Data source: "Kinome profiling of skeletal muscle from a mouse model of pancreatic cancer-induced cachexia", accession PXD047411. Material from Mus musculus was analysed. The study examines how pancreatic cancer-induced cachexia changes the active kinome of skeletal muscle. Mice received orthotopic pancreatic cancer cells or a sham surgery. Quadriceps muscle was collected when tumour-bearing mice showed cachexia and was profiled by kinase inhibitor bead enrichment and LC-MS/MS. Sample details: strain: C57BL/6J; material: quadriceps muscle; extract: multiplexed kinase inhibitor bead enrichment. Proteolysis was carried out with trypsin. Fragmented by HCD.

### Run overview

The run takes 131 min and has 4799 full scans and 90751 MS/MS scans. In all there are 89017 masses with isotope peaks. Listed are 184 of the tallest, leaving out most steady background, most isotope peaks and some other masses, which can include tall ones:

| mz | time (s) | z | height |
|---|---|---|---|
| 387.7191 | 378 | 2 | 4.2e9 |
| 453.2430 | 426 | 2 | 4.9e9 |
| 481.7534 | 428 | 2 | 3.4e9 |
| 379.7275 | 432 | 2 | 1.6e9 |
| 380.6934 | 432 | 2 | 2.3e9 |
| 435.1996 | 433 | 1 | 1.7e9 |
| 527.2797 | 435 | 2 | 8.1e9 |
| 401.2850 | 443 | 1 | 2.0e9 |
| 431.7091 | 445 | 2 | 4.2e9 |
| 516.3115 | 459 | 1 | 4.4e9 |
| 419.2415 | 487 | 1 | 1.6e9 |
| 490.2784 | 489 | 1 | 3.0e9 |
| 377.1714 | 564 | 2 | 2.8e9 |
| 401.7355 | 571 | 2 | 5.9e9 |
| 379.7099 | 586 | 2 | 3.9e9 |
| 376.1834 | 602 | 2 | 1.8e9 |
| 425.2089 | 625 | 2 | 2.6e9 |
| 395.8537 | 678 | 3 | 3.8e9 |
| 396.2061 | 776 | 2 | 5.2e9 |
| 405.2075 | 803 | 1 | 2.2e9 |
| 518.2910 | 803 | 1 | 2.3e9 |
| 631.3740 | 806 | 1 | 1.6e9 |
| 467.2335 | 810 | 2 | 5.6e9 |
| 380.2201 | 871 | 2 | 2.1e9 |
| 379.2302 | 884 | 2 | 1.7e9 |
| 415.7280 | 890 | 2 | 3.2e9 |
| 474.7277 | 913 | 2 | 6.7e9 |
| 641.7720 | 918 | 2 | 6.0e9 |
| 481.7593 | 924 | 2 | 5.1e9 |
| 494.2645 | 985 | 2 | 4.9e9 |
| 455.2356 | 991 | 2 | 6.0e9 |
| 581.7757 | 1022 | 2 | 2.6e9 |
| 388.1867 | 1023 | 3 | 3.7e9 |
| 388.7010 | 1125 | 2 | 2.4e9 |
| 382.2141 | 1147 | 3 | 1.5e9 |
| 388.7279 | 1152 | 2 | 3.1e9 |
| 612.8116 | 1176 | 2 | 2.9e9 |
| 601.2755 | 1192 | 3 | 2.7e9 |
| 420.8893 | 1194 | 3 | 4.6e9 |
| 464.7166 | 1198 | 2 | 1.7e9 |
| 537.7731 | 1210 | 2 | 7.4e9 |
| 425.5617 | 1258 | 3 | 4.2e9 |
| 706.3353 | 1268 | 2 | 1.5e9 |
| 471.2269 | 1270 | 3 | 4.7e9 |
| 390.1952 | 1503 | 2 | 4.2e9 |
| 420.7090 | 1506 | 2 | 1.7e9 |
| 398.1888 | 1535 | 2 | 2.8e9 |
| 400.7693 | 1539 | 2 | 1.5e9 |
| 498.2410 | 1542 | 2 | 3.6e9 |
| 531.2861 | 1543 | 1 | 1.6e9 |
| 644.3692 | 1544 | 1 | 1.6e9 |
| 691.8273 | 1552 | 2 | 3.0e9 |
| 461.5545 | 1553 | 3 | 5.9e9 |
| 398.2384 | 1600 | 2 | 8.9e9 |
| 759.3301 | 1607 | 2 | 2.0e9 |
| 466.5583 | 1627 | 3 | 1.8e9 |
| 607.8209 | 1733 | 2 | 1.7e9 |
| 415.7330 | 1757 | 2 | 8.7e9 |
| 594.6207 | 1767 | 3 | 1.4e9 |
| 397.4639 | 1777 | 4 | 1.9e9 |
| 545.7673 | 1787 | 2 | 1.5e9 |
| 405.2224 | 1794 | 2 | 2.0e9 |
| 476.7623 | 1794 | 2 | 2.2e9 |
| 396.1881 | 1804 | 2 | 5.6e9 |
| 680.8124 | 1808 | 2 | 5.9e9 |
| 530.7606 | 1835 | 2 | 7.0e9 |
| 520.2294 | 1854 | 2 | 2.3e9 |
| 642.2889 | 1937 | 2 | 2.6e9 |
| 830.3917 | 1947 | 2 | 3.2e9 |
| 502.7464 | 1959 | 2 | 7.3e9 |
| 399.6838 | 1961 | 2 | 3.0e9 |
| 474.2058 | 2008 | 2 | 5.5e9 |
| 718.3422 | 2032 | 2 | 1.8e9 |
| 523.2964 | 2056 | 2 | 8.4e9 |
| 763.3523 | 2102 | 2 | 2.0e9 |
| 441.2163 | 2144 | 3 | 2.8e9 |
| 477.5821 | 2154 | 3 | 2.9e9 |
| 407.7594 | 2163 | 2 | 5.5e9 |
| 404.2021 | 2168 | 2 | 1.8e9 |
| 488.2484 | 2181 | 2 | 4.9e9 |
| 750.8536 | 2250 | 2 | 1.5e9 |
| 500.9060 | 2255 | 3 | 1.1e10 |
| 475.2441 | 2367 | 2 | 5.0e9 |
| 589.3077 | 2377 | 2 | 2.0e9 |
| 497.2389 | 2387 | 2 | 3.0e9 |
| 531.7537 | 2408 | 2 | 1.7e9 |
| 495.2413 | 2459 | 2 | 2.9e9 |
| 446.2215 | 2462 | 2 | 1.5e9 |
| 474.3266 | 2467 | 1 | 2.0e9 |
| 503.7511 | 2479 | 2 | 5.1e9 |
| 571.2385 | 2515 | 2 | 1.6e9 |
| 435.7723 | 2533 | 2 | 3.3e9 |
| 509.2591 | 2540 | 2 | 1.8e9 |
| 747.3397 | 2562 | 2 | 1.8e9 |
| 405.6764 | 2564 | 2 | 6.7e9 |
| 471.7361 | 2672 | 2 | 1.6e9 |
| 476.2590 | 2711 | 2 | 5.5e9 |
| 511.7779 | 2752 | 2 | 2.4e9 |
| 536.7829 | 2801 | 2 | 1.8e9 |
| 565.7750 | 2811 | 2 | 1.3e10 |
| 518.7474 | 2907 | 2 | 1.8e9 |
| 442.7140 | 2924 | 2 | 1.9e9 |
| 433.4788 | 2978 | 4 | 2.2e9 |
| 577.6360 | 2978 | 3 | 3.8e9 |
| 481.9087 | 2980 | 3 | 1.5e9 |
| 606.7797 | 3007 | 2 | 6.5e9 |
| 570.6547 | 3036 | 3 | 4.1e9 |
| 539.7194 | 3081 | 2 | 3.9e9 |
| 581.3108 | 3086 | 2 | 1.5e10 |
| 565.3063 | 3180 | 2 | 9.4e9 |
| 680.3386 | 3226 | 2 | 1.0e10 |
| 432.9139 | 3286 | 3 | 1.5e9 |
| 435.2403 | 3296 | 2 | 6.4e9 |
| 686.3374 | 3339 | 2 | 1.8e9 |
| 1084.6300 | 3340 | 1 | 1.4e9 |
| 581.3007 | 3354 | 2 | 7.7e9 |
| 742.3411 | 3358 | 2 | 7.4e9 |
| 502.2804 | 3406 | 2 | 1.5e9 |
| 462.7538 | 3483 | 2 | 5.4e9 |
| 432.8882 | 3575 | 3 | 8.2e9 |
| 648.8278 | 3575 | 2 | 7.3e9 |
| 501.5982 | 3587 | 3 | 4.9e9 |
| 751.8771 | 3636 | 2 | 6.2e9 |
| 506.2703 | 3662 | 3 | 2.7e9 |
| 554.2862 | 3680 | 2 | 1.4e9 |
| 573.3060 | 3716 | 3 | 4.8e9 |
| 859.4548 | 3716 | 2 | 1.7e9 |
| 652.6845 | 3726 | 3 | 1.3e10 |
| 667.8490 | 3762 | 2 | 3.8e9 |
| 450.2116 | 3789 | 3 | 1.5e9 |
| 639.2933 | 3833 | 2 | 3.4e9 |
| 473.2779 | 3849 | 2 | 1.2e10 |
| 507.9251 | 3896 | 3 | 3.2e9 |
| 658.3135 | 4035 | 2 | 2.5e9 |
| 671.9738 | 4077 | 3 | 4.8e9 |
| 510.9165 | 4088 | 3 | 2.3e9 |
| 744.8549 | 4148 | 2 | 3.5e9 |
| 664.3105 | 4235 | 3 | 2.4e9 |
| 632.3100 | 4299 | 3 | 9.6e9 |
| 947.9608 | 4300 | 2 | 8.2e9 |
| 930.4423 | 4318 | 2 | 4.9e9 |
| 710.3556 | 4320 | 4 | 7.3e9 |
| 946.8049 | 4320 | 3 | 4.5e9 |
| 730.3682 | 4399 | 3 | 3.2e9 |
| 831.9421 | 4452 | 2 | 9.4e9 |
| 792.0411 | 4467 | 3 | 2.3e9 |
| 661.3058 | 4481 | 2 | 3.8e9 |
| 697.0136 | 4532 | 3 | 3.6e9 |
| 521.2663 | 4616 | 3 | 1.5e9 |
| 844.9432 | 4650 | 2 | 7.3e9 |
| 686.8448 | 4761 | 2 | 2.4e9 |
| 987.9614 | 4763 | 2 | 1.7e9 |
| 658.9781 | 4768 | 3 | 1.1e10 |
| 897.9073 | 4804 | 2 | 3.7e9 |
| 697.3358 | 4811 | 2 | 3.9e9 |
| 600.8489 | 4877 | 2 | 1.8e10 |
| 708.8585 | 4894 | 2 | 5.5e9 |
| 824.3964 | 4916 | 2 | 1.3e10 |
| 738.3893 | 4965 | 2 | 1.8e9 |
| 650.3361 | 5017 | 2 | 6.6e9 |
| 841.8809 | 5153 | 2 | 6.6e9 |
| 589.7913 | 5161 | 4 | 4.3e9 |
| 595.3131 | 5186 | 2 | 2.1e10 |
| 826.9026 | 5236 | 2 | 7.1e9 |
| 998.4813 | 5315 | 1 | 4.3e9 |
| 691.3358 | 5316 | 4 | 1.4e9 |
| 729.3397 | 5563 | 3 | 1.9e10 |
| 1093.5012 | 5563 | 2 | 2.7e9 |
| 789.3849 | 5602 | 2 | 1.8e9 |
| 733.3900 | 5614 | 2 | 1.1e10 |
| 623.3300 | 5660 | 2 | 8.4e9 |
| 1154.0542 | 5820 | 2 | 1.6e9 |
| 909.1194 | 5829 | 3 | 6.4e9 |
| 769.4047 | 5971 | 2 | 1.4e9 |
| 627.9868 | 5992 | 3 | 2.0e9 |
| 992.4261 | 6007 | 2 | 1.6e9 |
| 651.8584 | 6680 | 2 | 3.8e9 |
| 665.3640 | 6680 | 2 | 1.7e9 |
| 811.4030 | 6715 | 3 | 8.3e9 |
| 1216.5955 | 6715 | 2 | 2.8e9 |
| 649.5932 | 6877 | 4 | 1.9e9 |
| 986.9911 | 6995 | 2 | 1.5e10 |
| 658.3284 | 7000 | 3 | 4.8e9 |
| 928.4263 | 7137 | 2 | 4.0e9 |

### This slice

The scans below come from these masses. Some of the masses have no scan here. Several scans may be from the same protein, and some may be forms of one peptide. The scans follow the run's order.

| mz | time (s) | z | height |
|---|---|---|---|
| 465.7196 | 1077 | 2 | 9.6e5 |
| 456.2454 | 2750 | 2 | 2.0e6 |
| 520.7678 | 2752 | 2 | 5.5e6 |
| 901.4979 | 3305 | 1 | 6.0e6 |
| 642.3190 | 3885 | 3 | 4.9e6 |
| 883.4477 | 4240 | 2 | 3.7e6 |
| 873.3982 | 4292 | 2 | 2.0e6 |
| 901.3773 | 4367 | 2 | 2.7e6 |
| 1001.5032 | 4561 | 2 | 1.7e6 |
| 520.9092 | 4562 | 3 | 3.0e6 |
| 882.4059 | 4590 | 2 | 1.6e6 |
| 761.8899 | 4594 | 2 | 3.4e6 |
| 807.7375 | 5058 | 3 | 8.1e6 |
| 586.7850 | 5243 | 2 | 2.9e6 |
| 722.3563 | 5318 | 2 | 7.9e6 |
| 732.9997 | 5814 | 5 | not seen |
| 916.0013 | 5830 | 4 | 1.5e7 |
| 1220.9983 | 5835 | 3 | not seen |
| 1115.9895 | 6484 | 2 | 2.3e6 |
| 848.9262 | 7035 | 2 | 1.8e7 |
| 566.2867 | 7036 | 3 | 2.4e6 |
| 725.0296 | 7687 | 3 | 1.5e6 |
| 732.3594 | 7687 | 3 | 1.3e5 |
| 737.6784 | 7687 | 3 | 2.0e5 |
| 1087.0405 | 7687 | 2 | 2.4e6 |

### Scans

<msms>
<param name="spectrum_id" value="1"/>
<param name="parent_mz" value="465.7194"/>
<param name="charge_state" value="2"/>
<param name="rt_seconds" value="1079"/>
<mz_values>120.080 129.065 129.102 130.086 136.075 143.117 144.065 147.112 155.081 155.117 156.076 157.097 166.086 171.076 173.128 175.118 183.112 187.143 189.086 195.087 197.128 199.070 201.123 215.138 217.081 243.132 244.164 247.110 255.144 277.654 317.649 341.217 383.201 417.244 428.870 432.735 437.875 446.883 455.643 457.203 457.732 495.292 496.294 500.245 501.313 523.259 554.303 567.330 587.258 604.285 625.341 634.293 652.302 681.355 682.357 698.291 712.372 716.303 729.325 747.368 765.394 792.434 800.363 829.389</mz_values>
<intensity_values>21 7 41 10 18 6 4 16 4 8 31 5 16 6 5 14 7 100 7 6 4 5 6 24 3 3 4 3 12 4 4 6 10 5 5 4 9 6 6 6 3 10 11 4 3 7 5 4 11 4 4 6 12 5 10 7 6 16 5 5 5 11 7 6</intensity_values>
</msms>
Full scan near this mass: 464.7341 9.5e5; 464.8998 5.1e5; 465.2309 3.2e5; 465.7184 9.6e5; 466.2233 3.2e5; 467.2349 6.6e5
Peptide candidates:
1. TLEGM[Oxidation]GAVH (confidence 0.99)
Protein: Titin (Ttn, A2ASS6)
What each peak is:
* 156.076 = y1
* 255.144 = y2
* 383.201 = y4
* 587.258 = y6
* 716.303 = y7
* 829.389 = y8
* 215.138 = b2
* 523.259 = y6-CH4SO
* 652.302 = y7-CH4SO
* 698.291 = y7-H2O
* 197.128 = b2-H2O
* 187.143 = a2
* 457.203 = parent-NH3++

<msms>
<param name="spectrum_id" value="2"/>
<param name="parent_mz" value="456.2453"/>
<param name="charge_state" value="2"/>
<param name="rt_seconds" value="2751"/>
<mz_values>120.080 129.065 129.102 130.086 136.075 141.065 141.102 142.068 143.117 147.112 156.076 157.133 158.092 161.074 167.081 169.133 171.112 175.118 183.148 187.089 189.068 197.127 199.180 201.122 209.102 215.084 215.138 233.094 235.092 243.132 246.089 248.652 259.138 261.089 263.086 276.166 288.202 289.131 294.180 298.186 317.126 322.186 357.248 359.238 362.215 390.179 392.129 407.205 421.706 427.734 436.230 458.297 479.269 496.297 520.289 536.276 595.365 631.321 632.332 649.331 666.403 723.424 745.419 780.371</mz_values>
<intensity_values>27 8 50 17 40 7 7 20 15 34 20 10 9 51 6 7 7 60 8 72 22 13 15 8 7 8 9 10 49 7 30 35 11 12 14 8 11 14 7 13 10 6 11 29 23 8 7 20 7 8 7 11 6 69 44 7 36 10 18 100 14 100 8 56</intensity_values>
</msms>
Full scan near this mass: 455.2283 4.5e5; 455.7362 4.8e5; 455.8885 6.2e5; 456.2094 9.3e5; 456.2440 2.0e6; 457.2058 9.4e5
Peptide candidates:
1. GMGAVHALR (confidence 0.99)
Protein: Titin (Ttn, A2ASS6)
What each peak is:
* 175.118 = y1
* 288.202 = y2
* 359.238 = y3
* 496.297 = y4
* 248.652 = y4++
* 595.365 = y5
* 298.186 = y5++
* 666.403 = y6
* 723.424 = y7
* 362.215 = y7++
* 427.734 = y8++
* 189.068 = b2
* 246.089 = b3
* 317.126 = b4
* 158.092 = y1-NH3
* 479.269 = y4-NH3
* 161.074 = a2
* 289.131 = a4
* 322.186 = int(HAL)

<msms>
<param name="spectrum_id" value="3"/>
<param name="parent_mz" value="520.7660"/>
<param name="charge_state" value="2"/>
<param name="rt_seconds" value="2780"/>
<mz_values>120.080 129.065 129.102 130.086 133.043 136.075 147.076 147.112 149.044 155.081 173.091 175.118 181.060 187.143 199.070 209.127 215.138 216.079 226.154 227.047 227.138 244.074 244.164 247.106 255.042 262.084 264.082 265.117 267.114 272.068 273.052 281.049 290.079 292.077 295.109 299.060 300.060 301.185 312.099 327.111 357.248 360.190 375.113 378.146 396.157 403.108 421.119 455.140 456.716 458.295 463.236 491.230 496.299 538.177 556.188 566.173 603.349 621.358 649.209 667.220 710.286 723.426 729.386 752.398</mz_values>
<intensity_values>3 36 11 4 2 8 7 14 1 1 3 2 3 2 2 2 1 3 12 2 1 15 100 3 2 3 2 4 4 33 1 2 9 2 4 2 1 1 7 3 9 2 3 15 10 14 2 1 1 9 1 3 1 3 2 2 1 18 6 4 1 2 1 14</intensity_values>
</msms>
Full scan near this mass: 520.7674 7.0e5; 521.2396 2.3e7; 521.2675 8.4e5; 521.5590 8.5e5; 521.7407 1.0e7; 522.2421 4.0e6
Peptide candidates:
1. EGMGAVHALR (confidence 0.30)
2. something else (confidence 0.70)
Protein: Titin (Ttn, A2ASS6), if the peptide is right
What each peak is:
* 175.118 = y1
* 496.299 = y4
* 723.426 = y7

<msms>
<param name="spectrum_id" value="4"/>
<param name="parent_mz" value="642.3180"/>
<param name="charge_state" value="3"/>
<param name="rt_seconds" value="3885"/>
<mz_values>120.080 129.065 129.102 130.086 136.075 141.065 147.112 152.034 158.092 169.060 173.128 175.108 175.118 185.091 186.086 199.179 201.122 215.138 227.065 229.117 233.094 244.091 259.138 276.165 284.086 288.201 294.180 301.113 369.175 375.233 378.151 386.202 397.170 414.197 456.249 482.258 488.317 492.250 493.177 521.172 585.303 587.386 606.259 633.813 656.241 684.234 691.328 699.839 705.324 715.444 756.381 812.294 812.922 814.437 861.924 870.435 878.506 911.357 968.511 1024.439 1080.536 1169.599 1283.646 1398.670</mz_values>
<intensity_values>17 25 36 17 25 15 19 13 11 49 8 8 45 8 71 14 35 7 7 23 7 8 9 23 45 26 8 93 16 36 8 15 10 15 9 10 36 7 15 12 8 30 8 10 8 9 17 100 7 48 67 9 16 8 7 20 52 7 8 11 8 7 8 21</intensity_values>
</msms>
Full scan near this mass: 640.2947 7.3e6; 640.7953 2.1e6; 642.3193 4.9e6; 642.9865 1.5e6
Peptide candidates:
1. GQDLIDNN[Ammonia-loss]GHYQVIVTR (confidence 0.65)
2. something else (confidence 0.35)
Protein: Titin (Ttn, A2ASS6), if the peptide is right
What each peak is:
* 175.118 = y1
* 276.165 = y2
* 375.233 = y3
* 488.317 = y4
* 587.386 = y5
* 715.444 = y6
* 878.506 = y7
* 1169.599 = y10
* 585.303 = y10++
* 1283.646 = y11
* 1398.670 = y12
* 699.839 = y12++
* 756.381 = y13++
* 812.922 = y14++
* 870.435 = y15++
* 186.086 = b2
* 301.113 = b3
* 414.197 = b4
* 259.138 = y2-NH3
* 633.813 = y11-NH3++
* 691.328 = y12-NH3++
* 861.924 = y15-NH3++
* 169.060 = b2-NH3
* 284.086 = b3-NH3
* 397.170 = b4-NH3
* 158.092 = a2
* 386.202 = a4
* 173.128 = int(VT-CO)
* 201.122 = int(VT)
* 229.117 = int(DL)
* 244.091 = int(QD)
* 136.075 = Y immonium

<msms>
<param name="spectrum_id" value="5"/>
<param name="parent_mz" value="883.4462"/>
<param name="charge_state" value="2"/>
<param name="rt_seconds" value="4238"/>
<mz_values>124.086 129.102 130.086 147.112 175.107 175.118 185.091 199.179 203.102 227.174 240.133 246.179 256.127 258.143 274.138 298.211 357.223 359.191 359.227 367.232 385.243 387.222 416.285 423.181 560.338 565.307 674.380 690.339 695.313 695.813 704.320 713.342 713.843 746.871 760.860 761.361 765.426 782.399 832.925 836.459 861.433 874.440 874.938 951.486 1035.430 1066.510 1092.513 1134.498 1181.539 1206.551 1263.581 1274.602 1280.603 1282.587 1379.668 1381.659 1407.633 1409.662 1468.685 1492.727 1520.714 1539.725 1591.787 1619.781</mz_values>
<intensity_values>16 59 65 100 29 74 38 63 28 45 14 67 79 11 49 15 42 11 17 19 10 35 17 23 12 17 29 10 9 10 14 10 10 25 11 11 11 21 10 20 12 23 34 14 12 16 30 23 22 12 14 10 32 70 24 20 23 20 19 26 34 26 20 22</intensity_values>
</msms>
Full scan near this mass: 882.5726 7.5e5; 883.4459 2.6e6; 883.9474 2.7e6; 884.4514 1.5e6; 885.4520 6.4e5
Peptide candidates:
1. IIASVTDDDATVYQVR (confidence 0.99)
Protein: Titin (Ttn, A2ASS6)
What each peak is:
* 175.118 = y1
* 565.307 = y4
* 765.426 = y6
* 836.459 = y7
* 951.486 = y8
* 1066.510 = y9
* 1181.539 = y10
* 1282.587 = y11
* 1381.659 = y12
* 1468.685 = y13
* 1539.725 = y14
* 227.174 = b2
* 298.211 = b3
* 385.243 = b4
* 1591.787 = b15
* 761.361 = y14-H2O++
* 367.232 = b4-H2O
* 199.179 = a2
* 874.440 = parent-H2O++
* 874.938 = parent-NH3++
* 240.133 = int(ASV-H2O)
* 258.143 = int(ASV)
* 359.191 = int(ASVT)

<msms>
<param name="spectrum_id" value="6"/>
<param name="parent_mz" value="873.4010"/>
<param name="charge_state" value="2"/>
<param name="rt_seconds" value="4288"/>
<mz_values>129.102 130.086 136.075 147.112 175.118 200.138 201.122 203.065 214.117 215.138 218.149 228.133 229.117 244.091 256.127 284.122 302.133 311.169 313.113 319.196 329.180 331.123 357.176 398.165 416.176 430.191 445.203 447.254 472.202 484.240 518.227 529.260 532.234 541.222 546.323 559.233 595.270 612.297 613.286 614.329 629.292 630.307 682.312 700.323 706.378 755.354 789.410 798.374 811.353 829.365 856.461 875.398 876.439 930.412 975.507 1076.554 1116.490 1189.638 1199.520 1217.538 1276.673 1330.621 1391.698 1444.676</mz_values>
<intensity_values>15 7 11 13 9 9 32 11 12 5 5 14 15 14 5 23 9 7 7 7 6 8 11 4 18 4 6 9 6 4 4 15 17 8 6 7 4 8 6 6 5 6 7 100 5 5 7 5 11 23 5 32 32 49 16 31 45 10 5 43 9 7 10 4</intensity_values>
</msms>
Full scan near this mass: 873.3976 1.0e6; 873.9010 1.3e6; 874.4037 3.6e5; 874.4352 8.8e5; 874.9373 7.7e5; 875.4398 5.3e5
Peptide candidates:
1. DSVNLTWTEPASD[Dehydrated]GGSK (confidence 0.55)
2. DSVNLTWTEPASDGGS[Dehydrated]K (confidence 0.30)
3. something else (confidence 0.15)
The site of the modification is ambiguous.
Protein: Titin (Ttn, A2ASS6)
What each peak is, taking the likeliest candidate:
* 147.112 = y1
* 445.203 = y5
* 532.234 = y6
* 700.323 = y8
* 829.365 = y9
* 930.412 = y10
* 1116.490 = y11
* 1217.538 = y12
* 1330.621 = y13
* 1444.676 = y14
* 203.065 = b2
* 302.133 = b3
* 416.176 = b4
* 529.260 = b5
* 630.307 = b6
* 129.102 = y1-H2O
* 130.086 = y1-NH3
* 682.312 = y8-H2O
* 811.353 = y9-H2O
* 1199.520 = y12-H2O
* 284.122 = b3-H2O
* 398.165 = b4-H2O
* 612.297 = b6-H2O
* 613.286 = b6-NH3
* 798.374 = b7-H2O
* 200.138 = int(NL-CO)
* 214.117 = int(VN)
* 215.138 = int(LT)
* 228.133 = int(NL)
* 256.127 = int(PAS)
* 311.169 = int(NLT-H2O)
* 313.113 = int(ASD[Dehydrated]G)
* 329.180 = int(NLT)

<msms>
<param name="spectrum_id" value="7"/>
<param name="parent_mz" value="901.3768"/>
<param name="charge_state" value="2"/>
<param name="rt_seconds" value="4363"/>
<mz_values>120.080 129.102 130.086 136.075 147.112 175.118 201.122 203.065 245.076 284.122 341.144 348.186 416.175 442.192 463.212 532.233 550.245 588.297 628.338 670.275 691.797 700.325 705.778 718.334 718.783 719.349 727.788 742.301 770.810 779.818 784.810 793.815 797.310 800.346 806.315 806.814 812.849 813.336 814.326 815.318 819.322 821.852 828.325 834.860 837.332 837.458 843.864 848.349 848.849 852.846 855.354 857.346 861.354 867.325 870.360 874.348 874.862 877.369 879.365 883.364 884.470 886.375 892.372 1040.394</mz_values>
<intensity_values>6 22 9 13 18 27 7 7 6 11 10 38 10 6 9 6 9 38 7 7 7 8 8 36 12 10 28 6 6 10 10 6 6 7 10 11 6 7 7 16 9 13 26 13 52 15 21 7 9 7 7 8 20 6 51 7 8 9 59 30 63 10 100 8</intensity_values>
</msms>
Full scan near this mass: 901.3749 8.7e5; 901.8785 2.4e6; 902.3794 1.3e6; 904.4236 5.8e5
Peptide candidates:
1. DSVNLTWTEPASDGGSK with a calcium ion in place of two protons (+37.947 Da) (unlocalised) (confidence 0.90)
Protein: Titin (Ttn, A2ASS6)
What each peak is:
* 147.112 = y1
* 348.186 = y4
* 463.212 = y5
* 550.245 = y6
* 718.334 = y8
* 800.346 = y15++
* 843.864 = y16++
* 203.065 = b2
* 416.175 = b4
* 129.102 = y1-H2O
* 130.086 = y1-NH3
* 532.233 = y6-H2O
* 700.325 = y8-H2O
* 742.301 = y14-NH3++
* 834.860 = y16-H2O++
* 284.122 = b3-H2O
* 892.372 = parent-H2O++

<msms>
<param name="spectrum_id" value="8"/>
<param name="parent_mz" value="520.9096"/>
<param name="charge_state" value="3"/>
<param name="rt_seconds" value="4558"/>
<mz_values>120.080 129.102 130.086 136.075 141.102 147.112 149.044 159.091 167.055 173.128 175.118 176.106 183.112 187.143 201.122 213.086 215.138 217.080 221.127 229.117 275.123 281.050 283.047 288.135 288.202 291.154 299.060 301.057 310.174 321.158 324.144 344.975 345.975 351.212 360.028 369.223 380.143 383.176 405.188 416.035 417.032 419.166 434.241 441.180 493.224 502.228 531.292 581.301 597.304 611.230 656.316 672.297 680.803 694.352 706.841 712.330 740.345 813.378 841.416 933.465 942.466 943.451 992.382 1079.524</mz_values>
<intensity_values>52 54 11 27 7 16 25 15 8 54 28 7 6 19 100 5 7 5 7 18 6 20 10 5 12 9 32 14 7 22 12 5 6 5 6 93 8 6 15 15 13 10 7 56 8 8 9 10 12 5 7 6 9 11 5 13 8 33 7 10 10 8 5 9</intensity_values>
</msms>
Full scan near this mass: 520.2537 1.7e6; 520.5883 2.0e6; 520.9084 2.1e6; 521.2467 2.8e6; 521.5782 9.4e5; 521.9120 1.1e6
Peptide candidates:
1. TVELDVADVPDPPR + a calcium ion in place of two protons (+37.947 Da) (site open) (confidence 0.40)
2. something else (confidence 0.60)
Protein: Titin (Ttn, A2ASS6), if the peptide is right
What each peak is:
* 175.118 = y1
* 369.223 = y3
* 581.301 = y5
* 291.154 = y5++
* 502.228 = y9++
* 680.803 = y12++
* 201.122 = b2
* 351.212 = y3-H2O
* 493.224 = y9-H2O++
* 672.297 = y12-NH3++
* 183.112 = b2-H2O
* 173.128 = a2

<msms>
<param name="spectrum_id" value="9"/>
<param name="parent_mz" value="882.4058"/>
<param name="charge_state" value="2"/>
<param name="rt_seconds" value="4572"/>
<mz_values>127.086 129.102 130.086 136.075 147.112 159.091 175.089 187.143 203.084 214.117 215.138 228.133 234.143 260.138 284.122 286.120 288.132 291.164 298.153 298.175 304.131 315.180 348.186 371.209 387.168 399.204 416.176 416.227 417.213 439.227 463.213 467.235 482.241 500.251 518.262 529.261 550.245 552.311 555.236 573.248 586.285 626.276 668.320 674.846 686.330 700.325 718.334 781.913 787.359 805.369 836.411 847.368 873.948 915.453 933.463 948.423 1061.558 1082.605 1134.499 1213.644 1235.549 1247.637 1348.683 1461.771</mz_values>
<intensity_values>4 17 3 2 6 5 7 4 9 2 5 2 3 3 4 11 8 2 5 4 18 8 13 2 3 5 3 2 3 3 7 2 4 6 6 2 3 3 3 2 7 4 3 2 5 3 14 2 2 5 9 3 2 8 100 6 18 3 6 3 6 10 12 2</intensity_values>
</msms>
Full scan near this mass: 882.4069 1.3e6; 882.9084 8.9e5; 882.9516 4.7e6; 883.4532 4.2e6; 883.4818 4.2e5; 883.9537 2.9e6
Against scan 7, the neutral mass is about 37.94 Da lighter. Shared peaks include scan 7's b4, y1, y4, y5, y6 and y8.
Peptide candidates:
1. DSVNLTWTEPASDGGSK (confidence 0.99)
Protein: Titin (Ttn, A2ASS6)
What each peak is:
* 147.112 = y1
* 234.143 = y2
* 291.164 = y3
* 348.186 = y4
* 463.213 = y5
* 550.245 = y6
* 718.334 = y8
* 847.368 = y9
* 948.423 = y10
* 1134.499 = y11
* 1235.549 = y12
* 416.176 = b4
* 529.261 = b5
* 129.102 = y1-H2O
* 130.086 = y1-NH3
* 700.325 = y8-H2O
* 284.122 = b3-H2O
* 159.091 = W immonium
Further peaks fit a co-eluting peptide: TTVHIMPDTPEVILAK, charge 2, m/z 882.98; its peaks: b4 439.227, b5 552.311, y10 1082.605, y11 1213.644

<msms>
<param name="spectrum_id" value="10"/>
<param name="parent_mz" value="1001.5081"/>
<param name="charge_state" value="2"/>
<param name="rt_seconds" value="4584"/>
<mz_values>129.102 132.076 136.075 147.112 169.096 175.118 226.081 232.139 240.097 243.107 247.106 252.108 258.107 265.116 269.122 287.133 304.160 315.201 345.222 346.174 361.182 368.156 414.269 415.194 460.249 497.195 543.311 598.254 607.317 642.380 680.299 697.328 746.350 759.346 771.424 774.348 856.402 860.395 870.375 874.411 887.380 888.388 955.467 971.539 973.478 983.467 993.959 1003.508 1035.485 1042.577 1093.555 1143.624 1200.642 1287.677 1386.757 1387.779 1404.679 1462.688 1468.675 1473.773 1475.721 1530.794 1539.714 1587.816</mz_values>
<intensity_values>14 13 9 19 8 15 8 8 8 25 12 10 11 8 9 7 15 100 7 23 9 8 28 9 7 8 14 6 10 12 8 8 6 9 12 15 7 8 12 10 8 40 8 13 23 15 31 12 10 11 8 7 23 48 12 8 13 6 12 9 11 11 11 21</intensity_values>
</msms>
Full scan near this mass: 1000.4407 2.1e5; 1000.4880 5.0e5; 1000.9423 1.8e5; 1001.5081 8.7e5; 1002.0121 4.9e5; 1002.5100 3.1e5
Peptide candidates:
1. ATNQGGSVSGTASLEVEVPAK (confidence 0.99)
Protein: Titin (Ttn, A2ASS6)
What each peak is:
* 147.112 = y1
* 315.201 = y3
* 414.269 = y4
* 543.311 = y5
* 642.380 = y6
* 771.424 = y7
* 971.539 = y9
* 1042.577 = y10
* 1143.624 = y11
* 1200.642 = y12
* 1287.677 = y13
* 1473.773 = y15
* 1530.794 = y16
* 1587.816 = y17
* 287.133 = b3
* 415.194 = b4
* 129.102 = y1-H2O
* 269.122 = b3-H2O
* 598.254 = b7-H2O
* 697.328 = b8-H2O
* 169.096 = int(PA)
* 243.107 = int(NQ)

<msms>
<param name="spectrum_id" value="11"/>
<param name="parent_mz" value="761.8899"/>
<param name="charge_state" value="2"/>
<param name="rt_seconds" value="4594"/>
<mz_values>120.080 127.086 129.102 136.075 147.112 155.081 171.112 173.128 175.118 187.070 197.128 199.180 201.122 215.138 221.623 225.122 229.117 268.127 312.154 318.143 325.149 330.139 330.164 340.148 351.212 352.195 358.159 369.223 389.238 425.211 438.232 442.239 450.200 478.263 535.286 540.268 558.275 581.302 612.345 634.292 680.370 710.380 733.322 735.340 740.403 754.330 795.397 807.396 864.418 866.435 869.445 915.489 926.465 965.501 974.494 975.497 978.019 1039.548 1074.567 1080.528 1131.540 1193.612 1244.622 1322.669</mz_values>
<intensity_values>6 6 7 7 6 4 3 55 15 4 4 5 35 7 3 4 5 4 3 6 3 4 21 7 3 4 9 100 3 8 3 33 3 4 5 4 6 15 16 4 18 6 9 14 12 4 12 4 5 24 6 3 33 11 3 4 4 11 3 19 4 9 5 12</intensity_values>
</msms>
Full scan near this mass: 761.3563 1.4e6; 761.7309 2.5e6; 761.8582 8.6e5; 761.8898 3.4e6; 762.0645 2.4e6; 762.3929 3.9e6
Peptide candidates:
1. TVELDVADVPDPPR (confidence 0.99)
Protein: Titin (Ttn, A2ASS6)
What each peak is:
* 175.118 = y1
* 369.223 = y3
* 581.302 = y5
* 680.370 = y6
* 795.397 = y7
* 866.435 = y8
* 965.501 = y9
* 1080.528 = y10
* 1193.612 = y11
* 201.122 = b2
* 330.164 = b3
* 558.275 = b5
* 351.212 = y3-H2O
* 352.195 = y3-NH3
* 425.211 = y8-NH3++
* 312.154 = b3-H2O
* 540.268 = b5-H2O
* 173.128 = a2
* 171.112 = int(VA)
* 187.070 = int(AD)
* 197.128 = int(VP)
* 229.117 = int(VE)
* 340.148 = int(ELD-H2O)
* 358.159 = int(ELD)

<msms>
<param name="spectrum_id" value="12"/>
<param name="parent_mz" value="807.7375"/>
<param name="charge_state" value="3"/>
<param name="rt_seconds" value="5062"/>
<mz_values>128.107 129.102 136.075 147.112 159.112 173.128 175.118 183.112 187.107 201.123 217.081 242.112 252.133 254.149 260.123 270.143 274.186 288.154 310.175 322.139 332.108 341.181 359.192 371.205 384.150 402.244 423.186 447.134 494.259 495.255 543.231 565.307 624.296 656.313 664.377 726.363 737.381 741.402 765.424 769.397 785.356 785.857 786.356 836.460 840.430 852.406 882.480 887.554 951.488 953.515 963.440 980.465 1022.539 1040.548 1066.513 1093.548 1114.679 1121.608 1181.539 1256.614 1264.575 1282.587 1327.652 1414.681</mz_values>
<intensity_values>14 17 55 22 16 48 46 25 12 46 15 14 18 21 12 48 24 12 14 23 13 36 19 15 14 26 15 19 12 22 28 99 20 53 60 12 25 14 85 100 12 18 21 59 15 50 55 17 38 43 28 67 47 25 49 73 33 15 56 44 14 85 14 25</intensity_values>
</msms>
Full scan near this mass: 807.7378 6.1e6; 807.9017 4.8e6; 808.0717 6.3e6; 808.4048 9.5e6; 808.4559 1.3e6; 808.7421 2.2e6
Relative to scan 5, this peptide measures about 655.31 Da heavier. The peaks in common include scan 5's y1, y4, y6, y7, y8, y9, y10 and y11. Moved by the same mass: scan 5's b2 to 882.480 (b8 here), b3 to 953.515 (b9 here), b4 to 1040.548 (b10 here).
Peptide candidates:
1. GGYHQLIIASVTDDDATVYQVR (confidence 0.99)
Protein: Titin (Ttn, A2ASS6)
What each peak is:
* 175.118 = y1
* 274.186 = y2
* 402.244 = y3
* 565.307 = y4
* 664.377 = y5
* 765.424 = y6
* 836.460 = y7
* 951.488 = y8
* 1066.513 = y9
* 1181.539 = y10
* 1282.587 = y11
* 543.231 = b5
* 656.313 = b6
* 769.397 = b7
* 882.480 = b8
* 953.515 = b9
* 1040.548 = b10
* 1264.575 = y11-H2O
* 1022.539 = b10-H2O
* 1121.608 = b11-H2O
* 741.402 = a7
* 159.112 = int(SV-CO)
* 187.107 = int(SV)
* 217.081 = int(TD)
* 332.108 = int(TDD)
* 447.134 = int(TDDD)
* 136.075 = Y immonium
Further peaks fit a co-eluting peptide: VTSAYLQDIENAYK, charge 2, m/z 807.90; its peaks: y1 147.112, b2 201.123, b3 288.154, y2 310.175, b4 359.192, y4 495.255, y5 624.296, y6 737.381, y7 852.406, y8 980.465, y9 1093.548, y10 1256.614, y11 1327.652, y12 1414.681

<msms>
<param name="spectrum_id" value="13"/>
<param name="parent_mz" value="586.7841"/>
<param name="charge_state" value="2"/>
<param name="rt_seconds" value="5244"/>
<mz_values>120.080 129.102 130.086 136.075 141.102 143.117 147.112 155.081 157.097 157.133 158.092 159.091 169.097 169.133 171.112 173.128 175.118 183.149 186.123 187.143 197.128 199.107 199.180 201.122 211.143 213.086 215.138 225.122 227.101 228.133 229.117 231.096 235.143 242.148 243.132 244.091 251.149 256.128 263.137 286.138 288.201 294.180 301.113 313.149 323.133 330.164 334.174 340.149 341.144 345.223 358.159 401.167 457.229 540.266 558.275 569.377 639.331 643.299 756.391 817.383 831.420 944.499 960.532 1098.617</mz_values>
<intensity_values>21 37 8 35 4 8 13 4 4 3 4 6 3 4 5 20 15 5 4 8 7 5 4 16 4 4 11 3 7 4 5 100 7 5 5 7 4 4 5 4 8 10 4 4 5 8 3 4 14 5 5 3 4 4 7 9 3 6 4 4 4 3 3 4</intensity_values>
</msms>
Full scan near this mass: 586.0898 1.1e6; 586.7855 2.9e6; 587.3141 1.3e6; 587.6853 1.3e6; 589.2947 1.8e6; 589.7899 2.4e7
Compared with scan 11, the neutral mass is about 350.21 Da lighter. The peaks in common include scan 11's b2, b3 and b5. Moved by the same mass: that scan's y5 to 231.096 (y2 here).
Peptide candidates:
1. TVELDVADVPD (confidence 0.55)
2. something else (confidence 0.45)
Protein: Titin (Ttn, A2ASS6), if the peptide is right
What each peak is:
* 231.096 = y2
* 201.122 = b2
* 330.164 = b3
* 558.275 = b5
* 213.086 = y2-H2O
* 540.266 = b5-H2O
* 639.331 = b6-H2O
* 173.128 = a2
* 286.138 = int(DVA)
* 340.149 = int(ELD-H2O)
* 358.159 = int(ELD)
* 401.167 = int(DVAD)
* 457.229 = int(VELD)

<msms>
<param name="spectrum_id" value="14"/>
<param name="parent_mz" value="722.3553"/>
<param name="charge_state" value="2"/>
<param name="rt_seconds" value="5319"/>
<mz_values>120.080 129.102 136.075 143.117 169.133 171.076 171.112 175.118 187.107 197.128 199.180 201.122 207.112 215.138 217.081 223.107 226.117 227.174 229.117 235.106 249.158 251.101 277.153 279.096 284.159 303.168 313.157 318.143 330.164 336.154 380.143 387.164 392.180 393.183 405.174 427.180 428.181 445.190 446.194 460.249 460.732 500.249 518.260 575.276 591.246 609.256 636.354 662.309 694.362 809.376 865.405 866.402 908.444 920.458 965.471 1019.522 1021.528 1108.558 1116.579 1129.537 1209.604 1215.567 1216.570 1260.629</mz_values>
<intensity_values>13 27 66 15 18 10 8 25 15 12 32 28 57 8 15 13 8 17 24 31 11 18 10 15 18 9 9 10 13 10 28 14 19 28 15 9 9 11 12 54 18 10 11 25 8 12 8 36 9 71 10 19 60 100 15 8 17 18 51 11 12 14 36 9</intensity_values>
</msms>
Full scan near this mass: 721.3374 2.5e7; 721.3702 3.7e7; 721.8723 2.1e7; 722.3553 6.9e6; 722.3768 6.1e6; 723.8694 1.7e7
Peptide candidates:
1. SFTSLVFSN[Deamidated]GVER (confidence 0.99)
Protein: Titin (Ttn, A2ASS6)
What each peak is:
* 175.118 = y1
* 460.249 = y4
* 575.276 = y5
* 662.309 = y6
* 809.376 = y7
* 908.444 = y8
* 1021.528 = y9
* 1108.558 = y10
* 1209.604 = y11
* 235.106 = b2
* 336.154 = b3
* 318.143 = b3-H2O
* 405.174 = b4-H2O
* 518.260 = b5-H2O
* 207.112 = a2
* 120.080 = F immonium

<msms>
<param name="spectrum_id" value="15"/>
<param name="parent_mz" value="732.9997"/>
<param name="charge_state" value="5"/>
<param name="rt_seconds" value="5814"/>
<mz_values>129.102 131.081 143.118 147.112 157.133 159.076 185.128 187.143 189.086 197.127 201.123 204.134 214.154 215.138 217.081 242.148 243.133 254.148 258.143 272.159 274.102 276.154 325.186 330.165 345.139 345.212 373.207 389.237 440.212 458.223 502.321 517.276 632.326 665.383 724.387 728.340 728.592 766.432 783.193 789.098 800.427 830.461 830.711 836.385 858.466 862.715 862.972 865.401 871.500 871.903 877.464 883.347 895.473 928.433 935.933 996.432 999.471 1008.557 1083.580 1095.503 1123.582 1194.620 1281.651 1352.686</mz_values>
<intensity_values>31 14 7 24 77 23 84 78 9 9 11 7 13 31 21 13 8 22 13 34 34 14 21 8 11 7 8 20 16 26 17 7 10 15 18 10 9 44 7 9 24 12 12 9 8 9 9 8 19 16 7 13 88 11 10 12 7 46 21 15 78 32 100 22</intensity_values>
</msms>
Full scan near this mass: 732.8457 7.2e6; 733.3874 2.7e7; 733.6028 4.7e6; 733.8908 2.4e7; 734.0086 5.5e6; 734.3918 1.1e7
Peptide candidates:
1. TLEGMGAVHALRGEVVSIKIPFSGKPDPVITWQK (confidence 0.60)
2. something else (confidence 0.40)
Protein: Titin (Ttn, A2ASS6), if the peptide is right
What each peak is:
* 147.112 = y1
* 871.500 = y7
* 1083.580 = y9
* 800.427 = y14++
* 215.138 = b2
* 129.102 = y1-H2O
* 258.143 = y2-NH3
* 197.127 = b2-H2O
* 187.143 = a2
Further peaks fit a co-eluting peptide: LASADIETYLLEK, charge 2, m/z 733.39; its peaks: b2 185.128, b3 272.159, y2 276.154, y3 389.237, b5 458.223, y4 502.321, y5 665.383, y6 766.432, y7 895.473, y8 1008.557, y9 1123.582, y10 1194.620, y11 1281.651, y12 1352.686

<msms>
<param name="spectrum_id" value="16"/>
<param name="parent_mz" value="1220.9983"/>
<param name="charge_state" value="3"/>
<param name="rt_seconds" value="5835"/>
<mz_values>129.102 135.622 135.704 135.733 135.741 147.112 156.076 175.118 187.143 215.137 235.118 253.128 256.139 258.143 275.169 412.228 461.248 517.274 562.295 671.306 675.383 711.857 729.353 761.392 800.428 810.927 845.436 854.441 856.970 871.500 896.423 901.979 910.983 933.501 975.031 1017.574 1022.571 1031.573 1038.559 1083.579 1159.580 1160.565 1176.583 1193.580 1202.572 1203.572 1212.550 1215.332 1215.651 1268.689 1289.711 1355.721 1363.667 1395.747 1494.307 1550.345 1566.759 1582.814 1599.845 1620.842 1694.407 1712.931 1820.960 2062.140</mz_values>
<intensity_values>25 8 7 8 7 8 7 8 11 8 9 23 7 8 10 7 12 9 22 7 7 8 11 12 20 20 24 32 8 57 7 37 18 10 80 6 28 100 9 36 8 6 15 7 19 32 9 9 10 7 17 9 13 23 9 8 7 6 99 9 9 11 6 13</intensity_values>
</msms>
Peptide candidates:
1. TLEGMGAVHALRGEVVSIKIPFSGKPDPVITWQK (confidence 0.99)
Protein: Titin (Ttn, A2ASS6)
What each peak is:
* 147.112 = y1
* 275.169 = y2
* 461.248 = y3
* 562.295 = y4
* 675.383 = y5
* 871.500 = y7
* 1083.579 = y9
* 1268.689 = y11
* 1355.721 = y12
* 1599.845 = y14
* 800.428 = y14++
* 1712.931 = y15
* 856.970 = y15++
* 215.137 = b2
* 896.423 = b9
* 711.857 = b14++
* 761.392 = b15++
* 1620.842 = b16
* 810.927 = b16++
* 854.441 = b17++
* 1820.960 = b18
* 910.983 = b18++
* 975.031 = b19++
* 2062.140 = b20
* 1031.573 = b20++
* 1289.711 = b25++
* 1395.747 = b27++
* 1550.345 = b30++
* 129.102 = y1-H2O
* 258.143 = y2-NH3
* 1582.814 = y14-NH3
* 845.436 = b17-H2O++
* 901.979 = b18-H2O++
* 1022.571 = b20-H2O++
* 187.143 = a2
* 1215.332 = parent-NH3+++
* 517.274 = int(PFSGK)

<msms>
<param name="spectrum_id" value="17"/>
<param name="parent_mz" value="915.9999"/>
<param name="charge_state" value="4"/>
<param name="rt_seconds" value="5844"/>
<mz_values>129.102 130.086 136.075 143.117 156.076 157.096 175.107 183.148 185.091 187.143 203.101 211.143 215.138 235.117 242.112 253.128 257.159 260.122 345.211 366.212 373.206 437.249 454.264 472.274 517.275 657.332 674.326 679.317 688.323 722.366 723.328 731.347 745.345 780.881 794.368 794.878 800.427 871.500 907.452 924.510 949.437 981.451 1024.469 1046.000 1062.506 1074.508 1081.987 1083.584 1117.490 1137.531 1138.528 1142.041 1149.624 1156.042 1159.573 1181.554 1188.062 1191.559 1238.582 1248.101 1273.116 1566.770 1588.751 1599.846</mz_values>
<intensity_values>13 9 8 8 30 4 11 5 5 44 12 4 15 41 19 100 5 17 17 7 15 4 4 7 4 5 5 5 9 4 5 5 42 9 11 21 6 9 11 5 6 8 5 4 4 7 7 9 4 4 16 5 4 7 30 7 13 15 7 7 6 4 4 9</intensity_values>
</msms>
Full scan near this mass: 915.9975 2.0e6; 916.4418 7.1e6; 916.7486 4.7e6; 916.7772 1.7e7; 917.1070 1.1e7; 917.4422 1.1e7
The same neutral mass as scan 16, in a different charge state and at about the same time. Shared peaks include scan 16's b2, y7, y9, y14 and y14++.
Peptide candidates:
1. TLEGMGAVHALRGEVVSIKIPFSGKPDPVITWQK (confidence 0.60)
2. something else (confidence 0.40)
Protein: Titin (Ttn, A2ASS6), if the peptide is right
What each peak is:
* 871.500 = y7
* 1083.584 = y9
* 1599.846 = y14
* 800.427 = y14++
* 1149.624 = y32+++
* 215.138 = b2
* 129.102 = y1-H2O
* 130.086 = y1-NH3
* 257.159 = y2-H2O
* 187.143 = a2

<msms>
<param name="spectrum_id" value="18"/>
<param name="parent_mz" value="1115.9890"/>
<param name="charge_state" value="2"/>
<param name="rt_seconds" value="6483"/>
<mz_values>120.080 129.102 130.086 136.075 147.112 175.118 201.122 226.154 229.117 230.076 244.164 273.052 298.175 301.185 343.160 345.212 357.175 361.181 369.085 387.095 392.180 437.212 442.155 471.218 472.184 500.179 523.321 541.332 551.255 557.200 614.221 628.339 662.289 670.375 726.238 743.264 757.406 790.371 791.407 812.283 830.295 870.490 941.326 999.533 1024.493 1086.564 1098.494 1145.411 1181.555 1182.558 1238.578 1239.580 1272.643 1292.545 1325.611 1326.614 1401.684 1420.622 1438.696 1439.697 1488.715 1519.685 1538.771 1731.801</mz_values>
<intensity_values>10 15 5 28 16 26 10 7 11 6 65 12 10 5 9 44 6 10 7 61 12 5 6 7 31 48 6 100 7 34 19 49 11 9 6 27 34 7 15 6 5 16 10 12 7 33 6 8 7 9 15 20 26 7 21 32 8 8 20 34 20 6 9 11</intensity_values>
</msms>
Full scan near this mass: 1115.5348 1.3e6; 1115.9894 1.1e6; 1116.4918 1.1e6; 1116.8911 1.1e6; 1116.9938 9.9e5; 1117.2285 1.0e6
Peptide candidates:
1. C[Pyro-carbamidomethyl]ENLGGESEWSEISEPVTPK (confidence 0.75)
2. something else (confidence 0.25)
Protein: Titin (Ttn, A2ASS6), if the peptide is right
What each peak is:
* 147.112 = y1
* 244.164 = y2
* 345.212 = y3
* 541.332 = y5
* 670.375 = y6
* 757.406 = y7
* 870.490 = y8
* 999.533 = y9
* 1086.564 = y10
* 1272.643 = y11
* 1401.684 = y12
* 1488.715 = y13
* 1731.801 = y16
* 273.052 = b2
* 387.095 = b3
* 500.179 = b4
* 557.200 = b5
* 614.221 = b6
* 743.264 = b7
* 830.295 = b8
* 1145.411 = b10
* 129.102 = y1-H2O
* 130.086 = y1-NH3
* 226.154 = y2-H2O
* 523.321 = y5-H2O
* 369.085 = b3-H2O
* 726.238 = b7-NH3
* 812.283 = b8-H2O
* 941.326 = b9-H2O
* 472.184 = a4
* 201.122 = int(IS)
* 298.175 = int(PVT)
* 357.175 = int(ENL)

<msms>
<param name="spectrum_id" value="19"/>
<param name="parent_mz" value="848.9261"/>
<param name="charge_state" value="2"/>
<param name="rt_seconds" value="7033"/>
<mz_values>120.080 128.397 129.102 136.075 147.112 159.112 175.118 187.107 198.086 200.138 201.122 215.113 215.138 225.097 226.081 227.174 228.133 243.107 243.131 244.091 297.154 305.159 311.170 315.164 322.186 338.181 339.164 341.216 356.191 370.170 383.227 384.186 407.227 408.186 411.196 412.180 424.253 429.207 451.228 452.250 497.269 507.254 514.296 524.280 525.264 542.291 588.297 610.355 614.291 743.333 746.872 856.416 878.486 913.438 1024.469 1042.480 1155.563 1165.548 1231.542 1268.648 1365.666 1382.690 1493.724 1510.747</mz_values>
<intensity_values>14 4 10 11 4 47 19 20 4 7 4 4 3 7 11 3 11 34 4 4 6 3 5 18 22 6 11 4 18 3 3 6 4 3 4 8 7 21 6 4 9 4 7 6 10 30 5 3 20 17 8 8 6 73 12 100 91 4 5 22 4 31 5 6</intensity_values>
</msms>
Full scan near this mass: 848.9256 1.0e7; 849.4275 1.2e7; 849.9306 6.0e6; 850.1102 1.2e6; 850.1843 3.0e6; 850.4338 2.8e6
Peptide candidates:
1. SVQNLIEGLEYEFR (confidence 0.99)
Protein: Titin (Ttn, A2ASS6)
What each peak is:
* 175.118 = y1
* 322.186 = y2
* 451.228 = y3
* 614.291 = y4
* 743.333 = y5
* 856.416 = y6
* 913.438 = y7
* 1042.480 = y8
* 1155.563 = y9
* 1268.648 = y10
* 1382.690 = y11
* 1510.747 = y12
* 187.107 = b2
* 315.164 = b3
* 429.207 = b4
* 542.291 = b5
* 305.159 = y2-NH3
* 1024.469 = y8-H2O
* 1365.666 = y11-NH3
* 1493.724 = y12-NH3
* 746.872 = y12-H2O++
* 297.154 = b3-H2O
* 411.196 = b4-H2O
* 412.180 = b4-NH3
* 524.280 = b5-H2O
* 525.264 = b5-NH3
* 159.112 = a2
* 514.296 = a5
* 200.138 = int(VQ-CO)
* 215.113 = int(QN-CO)
* 215.138 = int(IE-CO)
* 227.174 = int(LI)
* 228.133 = int(VQ)
* 243.107 = int(QN)
* 243.131 = int(IE)
* 341.216 = int(NLI)
* 356.191 = int(QNL)
* 120.080 = F immonium
* 136.075 = Y immonium

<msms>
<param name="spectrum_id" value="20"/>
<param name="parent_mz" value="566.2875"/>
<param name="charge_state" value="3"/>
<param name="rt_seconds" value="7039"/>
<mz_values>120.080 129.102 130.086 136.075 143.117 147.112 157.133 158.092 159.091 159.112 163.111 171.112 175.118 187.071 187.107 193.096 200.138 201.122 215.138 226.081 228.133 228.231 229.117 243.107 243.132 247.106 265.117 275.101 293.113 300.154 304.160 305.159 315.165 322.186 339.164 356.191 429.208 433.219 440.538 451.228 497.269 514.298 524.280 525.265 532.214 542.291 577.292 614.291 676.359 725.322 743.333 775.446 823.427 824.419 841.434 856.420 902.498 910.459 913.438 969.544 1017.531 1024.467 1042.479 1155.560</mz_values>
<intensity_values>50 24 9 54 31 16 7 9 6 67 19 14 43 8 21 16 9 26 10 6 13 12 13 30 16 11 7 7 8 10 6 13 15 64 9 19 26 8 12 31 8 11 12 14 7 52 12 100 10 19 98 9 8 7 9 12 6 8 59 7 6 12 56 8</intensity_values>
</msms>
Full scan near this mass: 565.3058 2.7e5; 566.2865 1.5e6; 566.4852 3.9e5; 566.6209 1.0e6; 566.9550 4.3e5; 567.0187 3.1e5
Same neutral mass as scan 19, at another charge and at about the same time. Shared peaks include that scan's y2, y3, y4, y5, y6, y7, y8 and y9.
Peptide candidates:
1. SVQNLIEGLEYEFR (confidence 0.99)
Protein: Titin (Ttn, A2ASS6)
What each peak is:
* 175.118 = y1
* 322.186 = y2
* 451.228 = y3
* 614.291 = y4
* 743.333 = y5
* 856.420 = y6
* 913.438 = y7
* 1042.479 = y8
* 1155.560 = y9
* 187.107 = b2
* 315.165 = b3
* 429.208 = b4
* 542.291 = b5
* 841.434 = b8
* 158.092 = y1-NH3
* 305.159 = y2-NH3
* 433.219 = y3-H2O
* 725.322 = y5-H2O
* 1024.467 = y8-H2O
* 524.280 = b5-H2O
* 525.265 = b5-NH3
* 823.427 = b8-H2O
* 824.419 = b8-NH3
* 159.112 = a2
* 514.298 = a5
* 143.117 = int(GL-CO)
* 171.112 = int(GL)
* 187.071 = int(EG)
* 200.138 = int(VQ-CO)
* 215.138 = int(IE-CO)
* 228.133 = int(VQ)
* 243.107 = int(QN)
* 243.132 = int(IE)
* 265.117 = int(EY-CO)
* 275.101 = int(EY-H2O)
* 293.113 = int(EY)
* 300.154 = int(IEG)
* 356.191 = int(QNL)
* 120.080 = F immonium
* 136.075 = Y immonium

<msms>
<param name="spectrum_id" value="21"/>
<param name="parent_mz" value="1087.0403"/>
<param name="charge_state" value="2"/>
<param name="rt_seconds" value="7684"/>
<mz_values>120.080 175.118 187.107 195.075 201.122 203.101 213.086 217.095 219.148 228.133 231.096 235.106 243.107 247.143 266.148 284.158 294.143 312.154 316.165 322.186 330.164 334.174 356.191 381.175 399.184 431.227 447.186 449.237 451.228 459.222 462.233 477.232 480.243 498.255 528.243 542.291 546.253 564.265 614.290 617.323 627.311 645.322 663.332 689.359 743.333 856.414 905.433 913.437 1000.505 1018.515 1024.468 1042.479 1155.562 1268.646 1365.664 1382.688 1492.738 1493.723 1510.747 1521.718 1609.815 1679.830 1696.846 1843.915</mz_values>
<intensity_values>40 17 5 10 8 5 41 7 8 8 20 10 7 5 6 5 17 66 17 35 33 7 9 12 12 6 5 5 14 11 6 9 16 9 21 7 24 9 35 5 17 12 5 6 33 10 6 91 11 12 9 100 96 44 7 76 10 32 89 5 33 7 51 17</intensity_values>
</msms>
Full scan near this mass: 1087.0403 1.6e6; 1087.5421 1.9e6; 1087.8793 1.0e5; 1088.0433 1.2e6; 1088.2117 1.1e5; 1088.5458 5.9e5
Relative to scan 20, the neutral mass is about 476.23 Da heavier. Recurring here: scan 20's y2, y3, y4, y5, y6, y7, y8 and y9. Shifted by that mass: that scan's b2 to 663.332 (b6 here), b4 to 905.433 (b8 here), b5 to 1018.515 (b9 here).
Peptide candidates:
1. ETVFSVQNLIEGLEYEFR (confidence 0.99)
Protein: Titin (Ttn, A2ASS6)
What each peak is:
* 175.118 = y1
* 322.186 = y2
* 451.228 = y3
* 614.290 = y4
* 743.333 = y5
* 856.414 = y6
* 913.437 = y7
* 1042.479 = y8
* 1155.562 = y9
* 1268.646 = y10
* 1382.688 = y11
* 1510.747 = y12
* 1609.815 = y13
* 1696.846 = y14
* 1843.915 = y15
* 231.096 = b2
* 330.164 = b3
* 477.232 = b4
* 564.265 = b5
* 663.332 = b6
* 905.433 = b8
* 1018.515 = b9
* 1024.468 = y8-H2O
* 1365.664 = y11-NH3
* 1492.738 = y12-H2O
* 1493.723 = y12-NH3
* 1679.830 = y14-NH3
* 213.086 = b2-H2O
* 312.154 = b3-H2O
* 459.222 = b4-H2O
* 546.253 = b5-H2O
* 645.322 = b6-H2O
* 1000.505 = b9-H2O
* 203.101 = a2
* 449.237 = a4
* 187.107 = int(SV)
* 201.122 = int(TV)
* 217.095 = int(FS-H2O)
* 219.148 = int(VF-CO)
* 228.133 = int(VQ)
* 235.106 = int(FS)
* 243.107 = int(QN)
* 247.143 = int(VF)
* 316.165 = int(VFS-H2O)
* 334.174 = int(VFS)
* 356.191 = int(QNL)
* 462.233 = int(FSVQ)
* 120.080 = F immonium

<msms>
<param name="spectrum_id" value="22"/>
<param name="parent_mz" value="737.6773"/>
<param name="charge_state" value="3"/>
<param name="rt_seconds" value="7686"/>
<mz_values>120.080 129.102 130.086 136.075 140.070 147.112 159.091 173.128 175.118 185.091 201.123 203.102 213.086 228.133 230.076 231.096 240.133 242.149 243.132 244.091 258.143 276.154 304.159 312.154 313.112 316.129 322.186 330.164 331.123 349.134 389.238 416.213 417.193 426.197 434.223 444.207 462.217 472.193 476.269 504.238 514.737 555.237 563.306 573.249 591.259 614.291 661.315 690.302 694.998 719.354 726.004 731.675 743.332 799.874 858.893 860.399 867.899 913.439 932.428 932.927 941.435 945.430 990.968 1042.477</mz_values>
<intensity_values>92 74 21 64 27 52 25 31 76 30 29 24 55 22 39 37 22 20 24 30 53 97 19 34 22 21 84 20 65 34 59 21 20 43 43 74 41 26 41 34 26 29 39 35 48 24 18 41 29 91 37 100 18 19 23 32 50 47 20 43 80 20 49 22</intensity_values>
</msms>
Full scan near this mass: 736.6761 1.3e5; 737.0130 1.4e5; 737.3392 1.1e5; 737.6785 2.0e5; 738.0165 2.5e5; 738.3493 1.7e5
Peptide candidates:
1. ETVFSVQNLIEGLEYEFR with a calcium ion in place of two protons (+37.947 Da); the site is not settled (confidence 0.40)
2. something else (confidence 0.60)
Protein: Titin (Ttn, A2ASS6), if the peptide is right
What each peak is:
* 175.118 = y1
* 322.186 = y2
* 614.291 = y4
* 743.332 = y5
* 913.439 = y7
* 867.899 = y14++
* 941.435 = y15++
* 990.968 = y16++
* 231.096 = b2
* 330.164 = b3
* 858.893 = y14-H2O++
* 932.428 = y15-H2O++
* 932.927 = y15-NH3++
* 213.086 = b2-H2O
* 312.154 = b3-H2O
* 203.102 = a2
* 731.675 = parent-H2O+++
* 120.080 = F immonium
* 136.075 = Y immonium

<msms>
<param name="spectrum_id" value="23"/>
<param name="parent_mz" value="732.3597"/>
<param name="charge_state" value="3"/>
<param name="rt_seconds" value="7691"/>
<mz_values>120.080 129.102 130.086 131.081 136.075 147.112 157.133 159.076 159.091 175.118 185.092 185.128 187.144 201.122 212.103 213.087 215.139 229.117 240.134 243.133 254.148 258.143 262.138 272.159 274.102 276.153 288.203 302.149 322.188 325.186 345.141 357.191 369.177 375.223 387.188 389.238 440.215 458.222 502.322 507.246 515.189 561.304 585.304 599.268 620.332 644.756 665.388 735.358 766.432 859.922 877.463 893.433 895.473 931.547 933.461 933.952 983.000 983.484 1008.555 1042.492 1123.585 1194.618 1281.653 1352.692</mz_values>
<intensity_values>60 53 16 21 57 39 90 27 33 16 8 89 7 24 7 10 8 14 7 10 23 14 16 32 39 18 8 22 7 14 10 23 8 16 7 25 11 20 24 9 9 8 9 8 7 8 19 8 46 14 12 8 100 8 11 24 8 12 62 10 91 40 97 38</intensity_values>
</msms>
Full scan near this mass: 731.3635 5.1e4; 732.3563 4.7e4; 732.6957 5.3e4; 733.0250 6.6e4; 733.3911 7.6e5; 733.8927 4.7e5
Peptide candidates: none found

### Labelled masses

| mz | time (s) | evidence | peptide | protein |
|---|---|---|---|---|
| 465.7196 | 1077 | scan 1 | TLEGM[Oxidation]GAVH | Ttn |
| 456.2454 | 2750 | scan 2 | GMGAVHALR | Ttn |
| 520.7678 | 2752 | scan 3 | EGMGAVHALR (only a guess) | Ttn, if the peptide is right |
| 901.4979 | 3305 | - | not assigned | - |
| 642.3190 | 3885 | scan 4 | GQDLIDNN[Ammonia-loss]GHYQVIVTR (uncertain) | Ttn, if the peptide is right |
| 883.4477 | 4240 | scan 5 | IIASVTDDDATVYQVR | Ttn |
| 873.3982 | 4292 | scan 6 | DSVNLTWTEPASD[Dehydrated]GGSK (site uncertain) | Ttn |
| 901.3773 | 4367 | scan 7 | DSVNLTWTEPASDGGSK with a calcium ion in place of two protons (+37.947 Da) (unlocalised) | Ttn |
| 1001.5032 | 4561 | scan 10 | ATNQGGSVSGTASLEVEVPAK | Ttn |
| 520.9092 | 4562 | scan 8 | TVELDVADVPDPPR with a calcium ion in place of two protons (+37.947 Da) (unlocalised) (only a guess) | Ttn, if the peptide is right |
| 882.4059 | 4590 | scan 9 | DSVNLTWTEPASDGGSK | Ttn |
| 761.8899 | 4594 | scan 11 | TVELDVADVPDPPR | Ttn |
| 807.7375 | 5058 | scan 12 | GGYHQLIIASVTDDDATVYQVR | Ttn |
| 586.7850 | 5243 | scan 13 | TVELDVADVPD (uncertain) | Ttn, if the peptide is right |
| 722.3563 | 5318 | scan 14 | SFTSLVFSN[Deamidated]GVER | Ttn |
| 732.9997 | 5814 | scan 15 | TLEGMGAVHALRGEVVSIKIPFSGKPDPVITWQK (uncertain) | Ttn, if the peptide is right |
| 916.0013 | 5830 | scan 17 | TLEGMGAVHALRGEVVSIKIPFSGKPDPVITWQK (uncertain) | Ttn, if the peptide is right |
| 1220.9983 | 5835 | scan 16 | TLEGMGAVHALRGEVVSIKIPFSGKPDPVITWQK | Ttn |
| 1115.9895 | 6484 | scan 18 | C[Pyro-carbamidomethyl]ENLGGESEWSEISEPVTPK (uncertain) | Ttn, if the peptide is right |
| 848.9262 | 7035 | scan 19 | SVQNLIEGLEYEFR | Ttn |
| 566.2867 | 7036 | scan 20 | SVQNLIEGLEYEFR | Ttn |
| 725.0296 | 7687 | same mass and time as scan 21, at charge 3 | ETVFSVQNLIEGLEYEFR | Ttn |
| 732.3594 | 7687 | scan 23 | not assigned | - |
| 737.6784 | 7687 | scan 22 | ETVFSVQNLIEGLEYEFR + a calcium ion in place of two protons (+37.947 Da) (site open) (only a guess) | Ttn, if the peptide is right |
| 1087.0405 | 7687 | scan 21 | ETVFSVQNLIEGLEYEFR | Ttn |

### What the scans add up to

- Scans 1, 2, 5, 6, 7, 9, 10, 11, 12, 14, 16, 19, 20 and 21: 11 peptides of Titin (Ttn, A2ASS6). These scans cover residues 32670-32687, 32771-32813, 32819-32852, 32870-32882, 32902-32915 and 32925-32941 of its 35213 residues. Scans 3, 4, 8, 13, 15, 17, 18 and 22 may belong here too.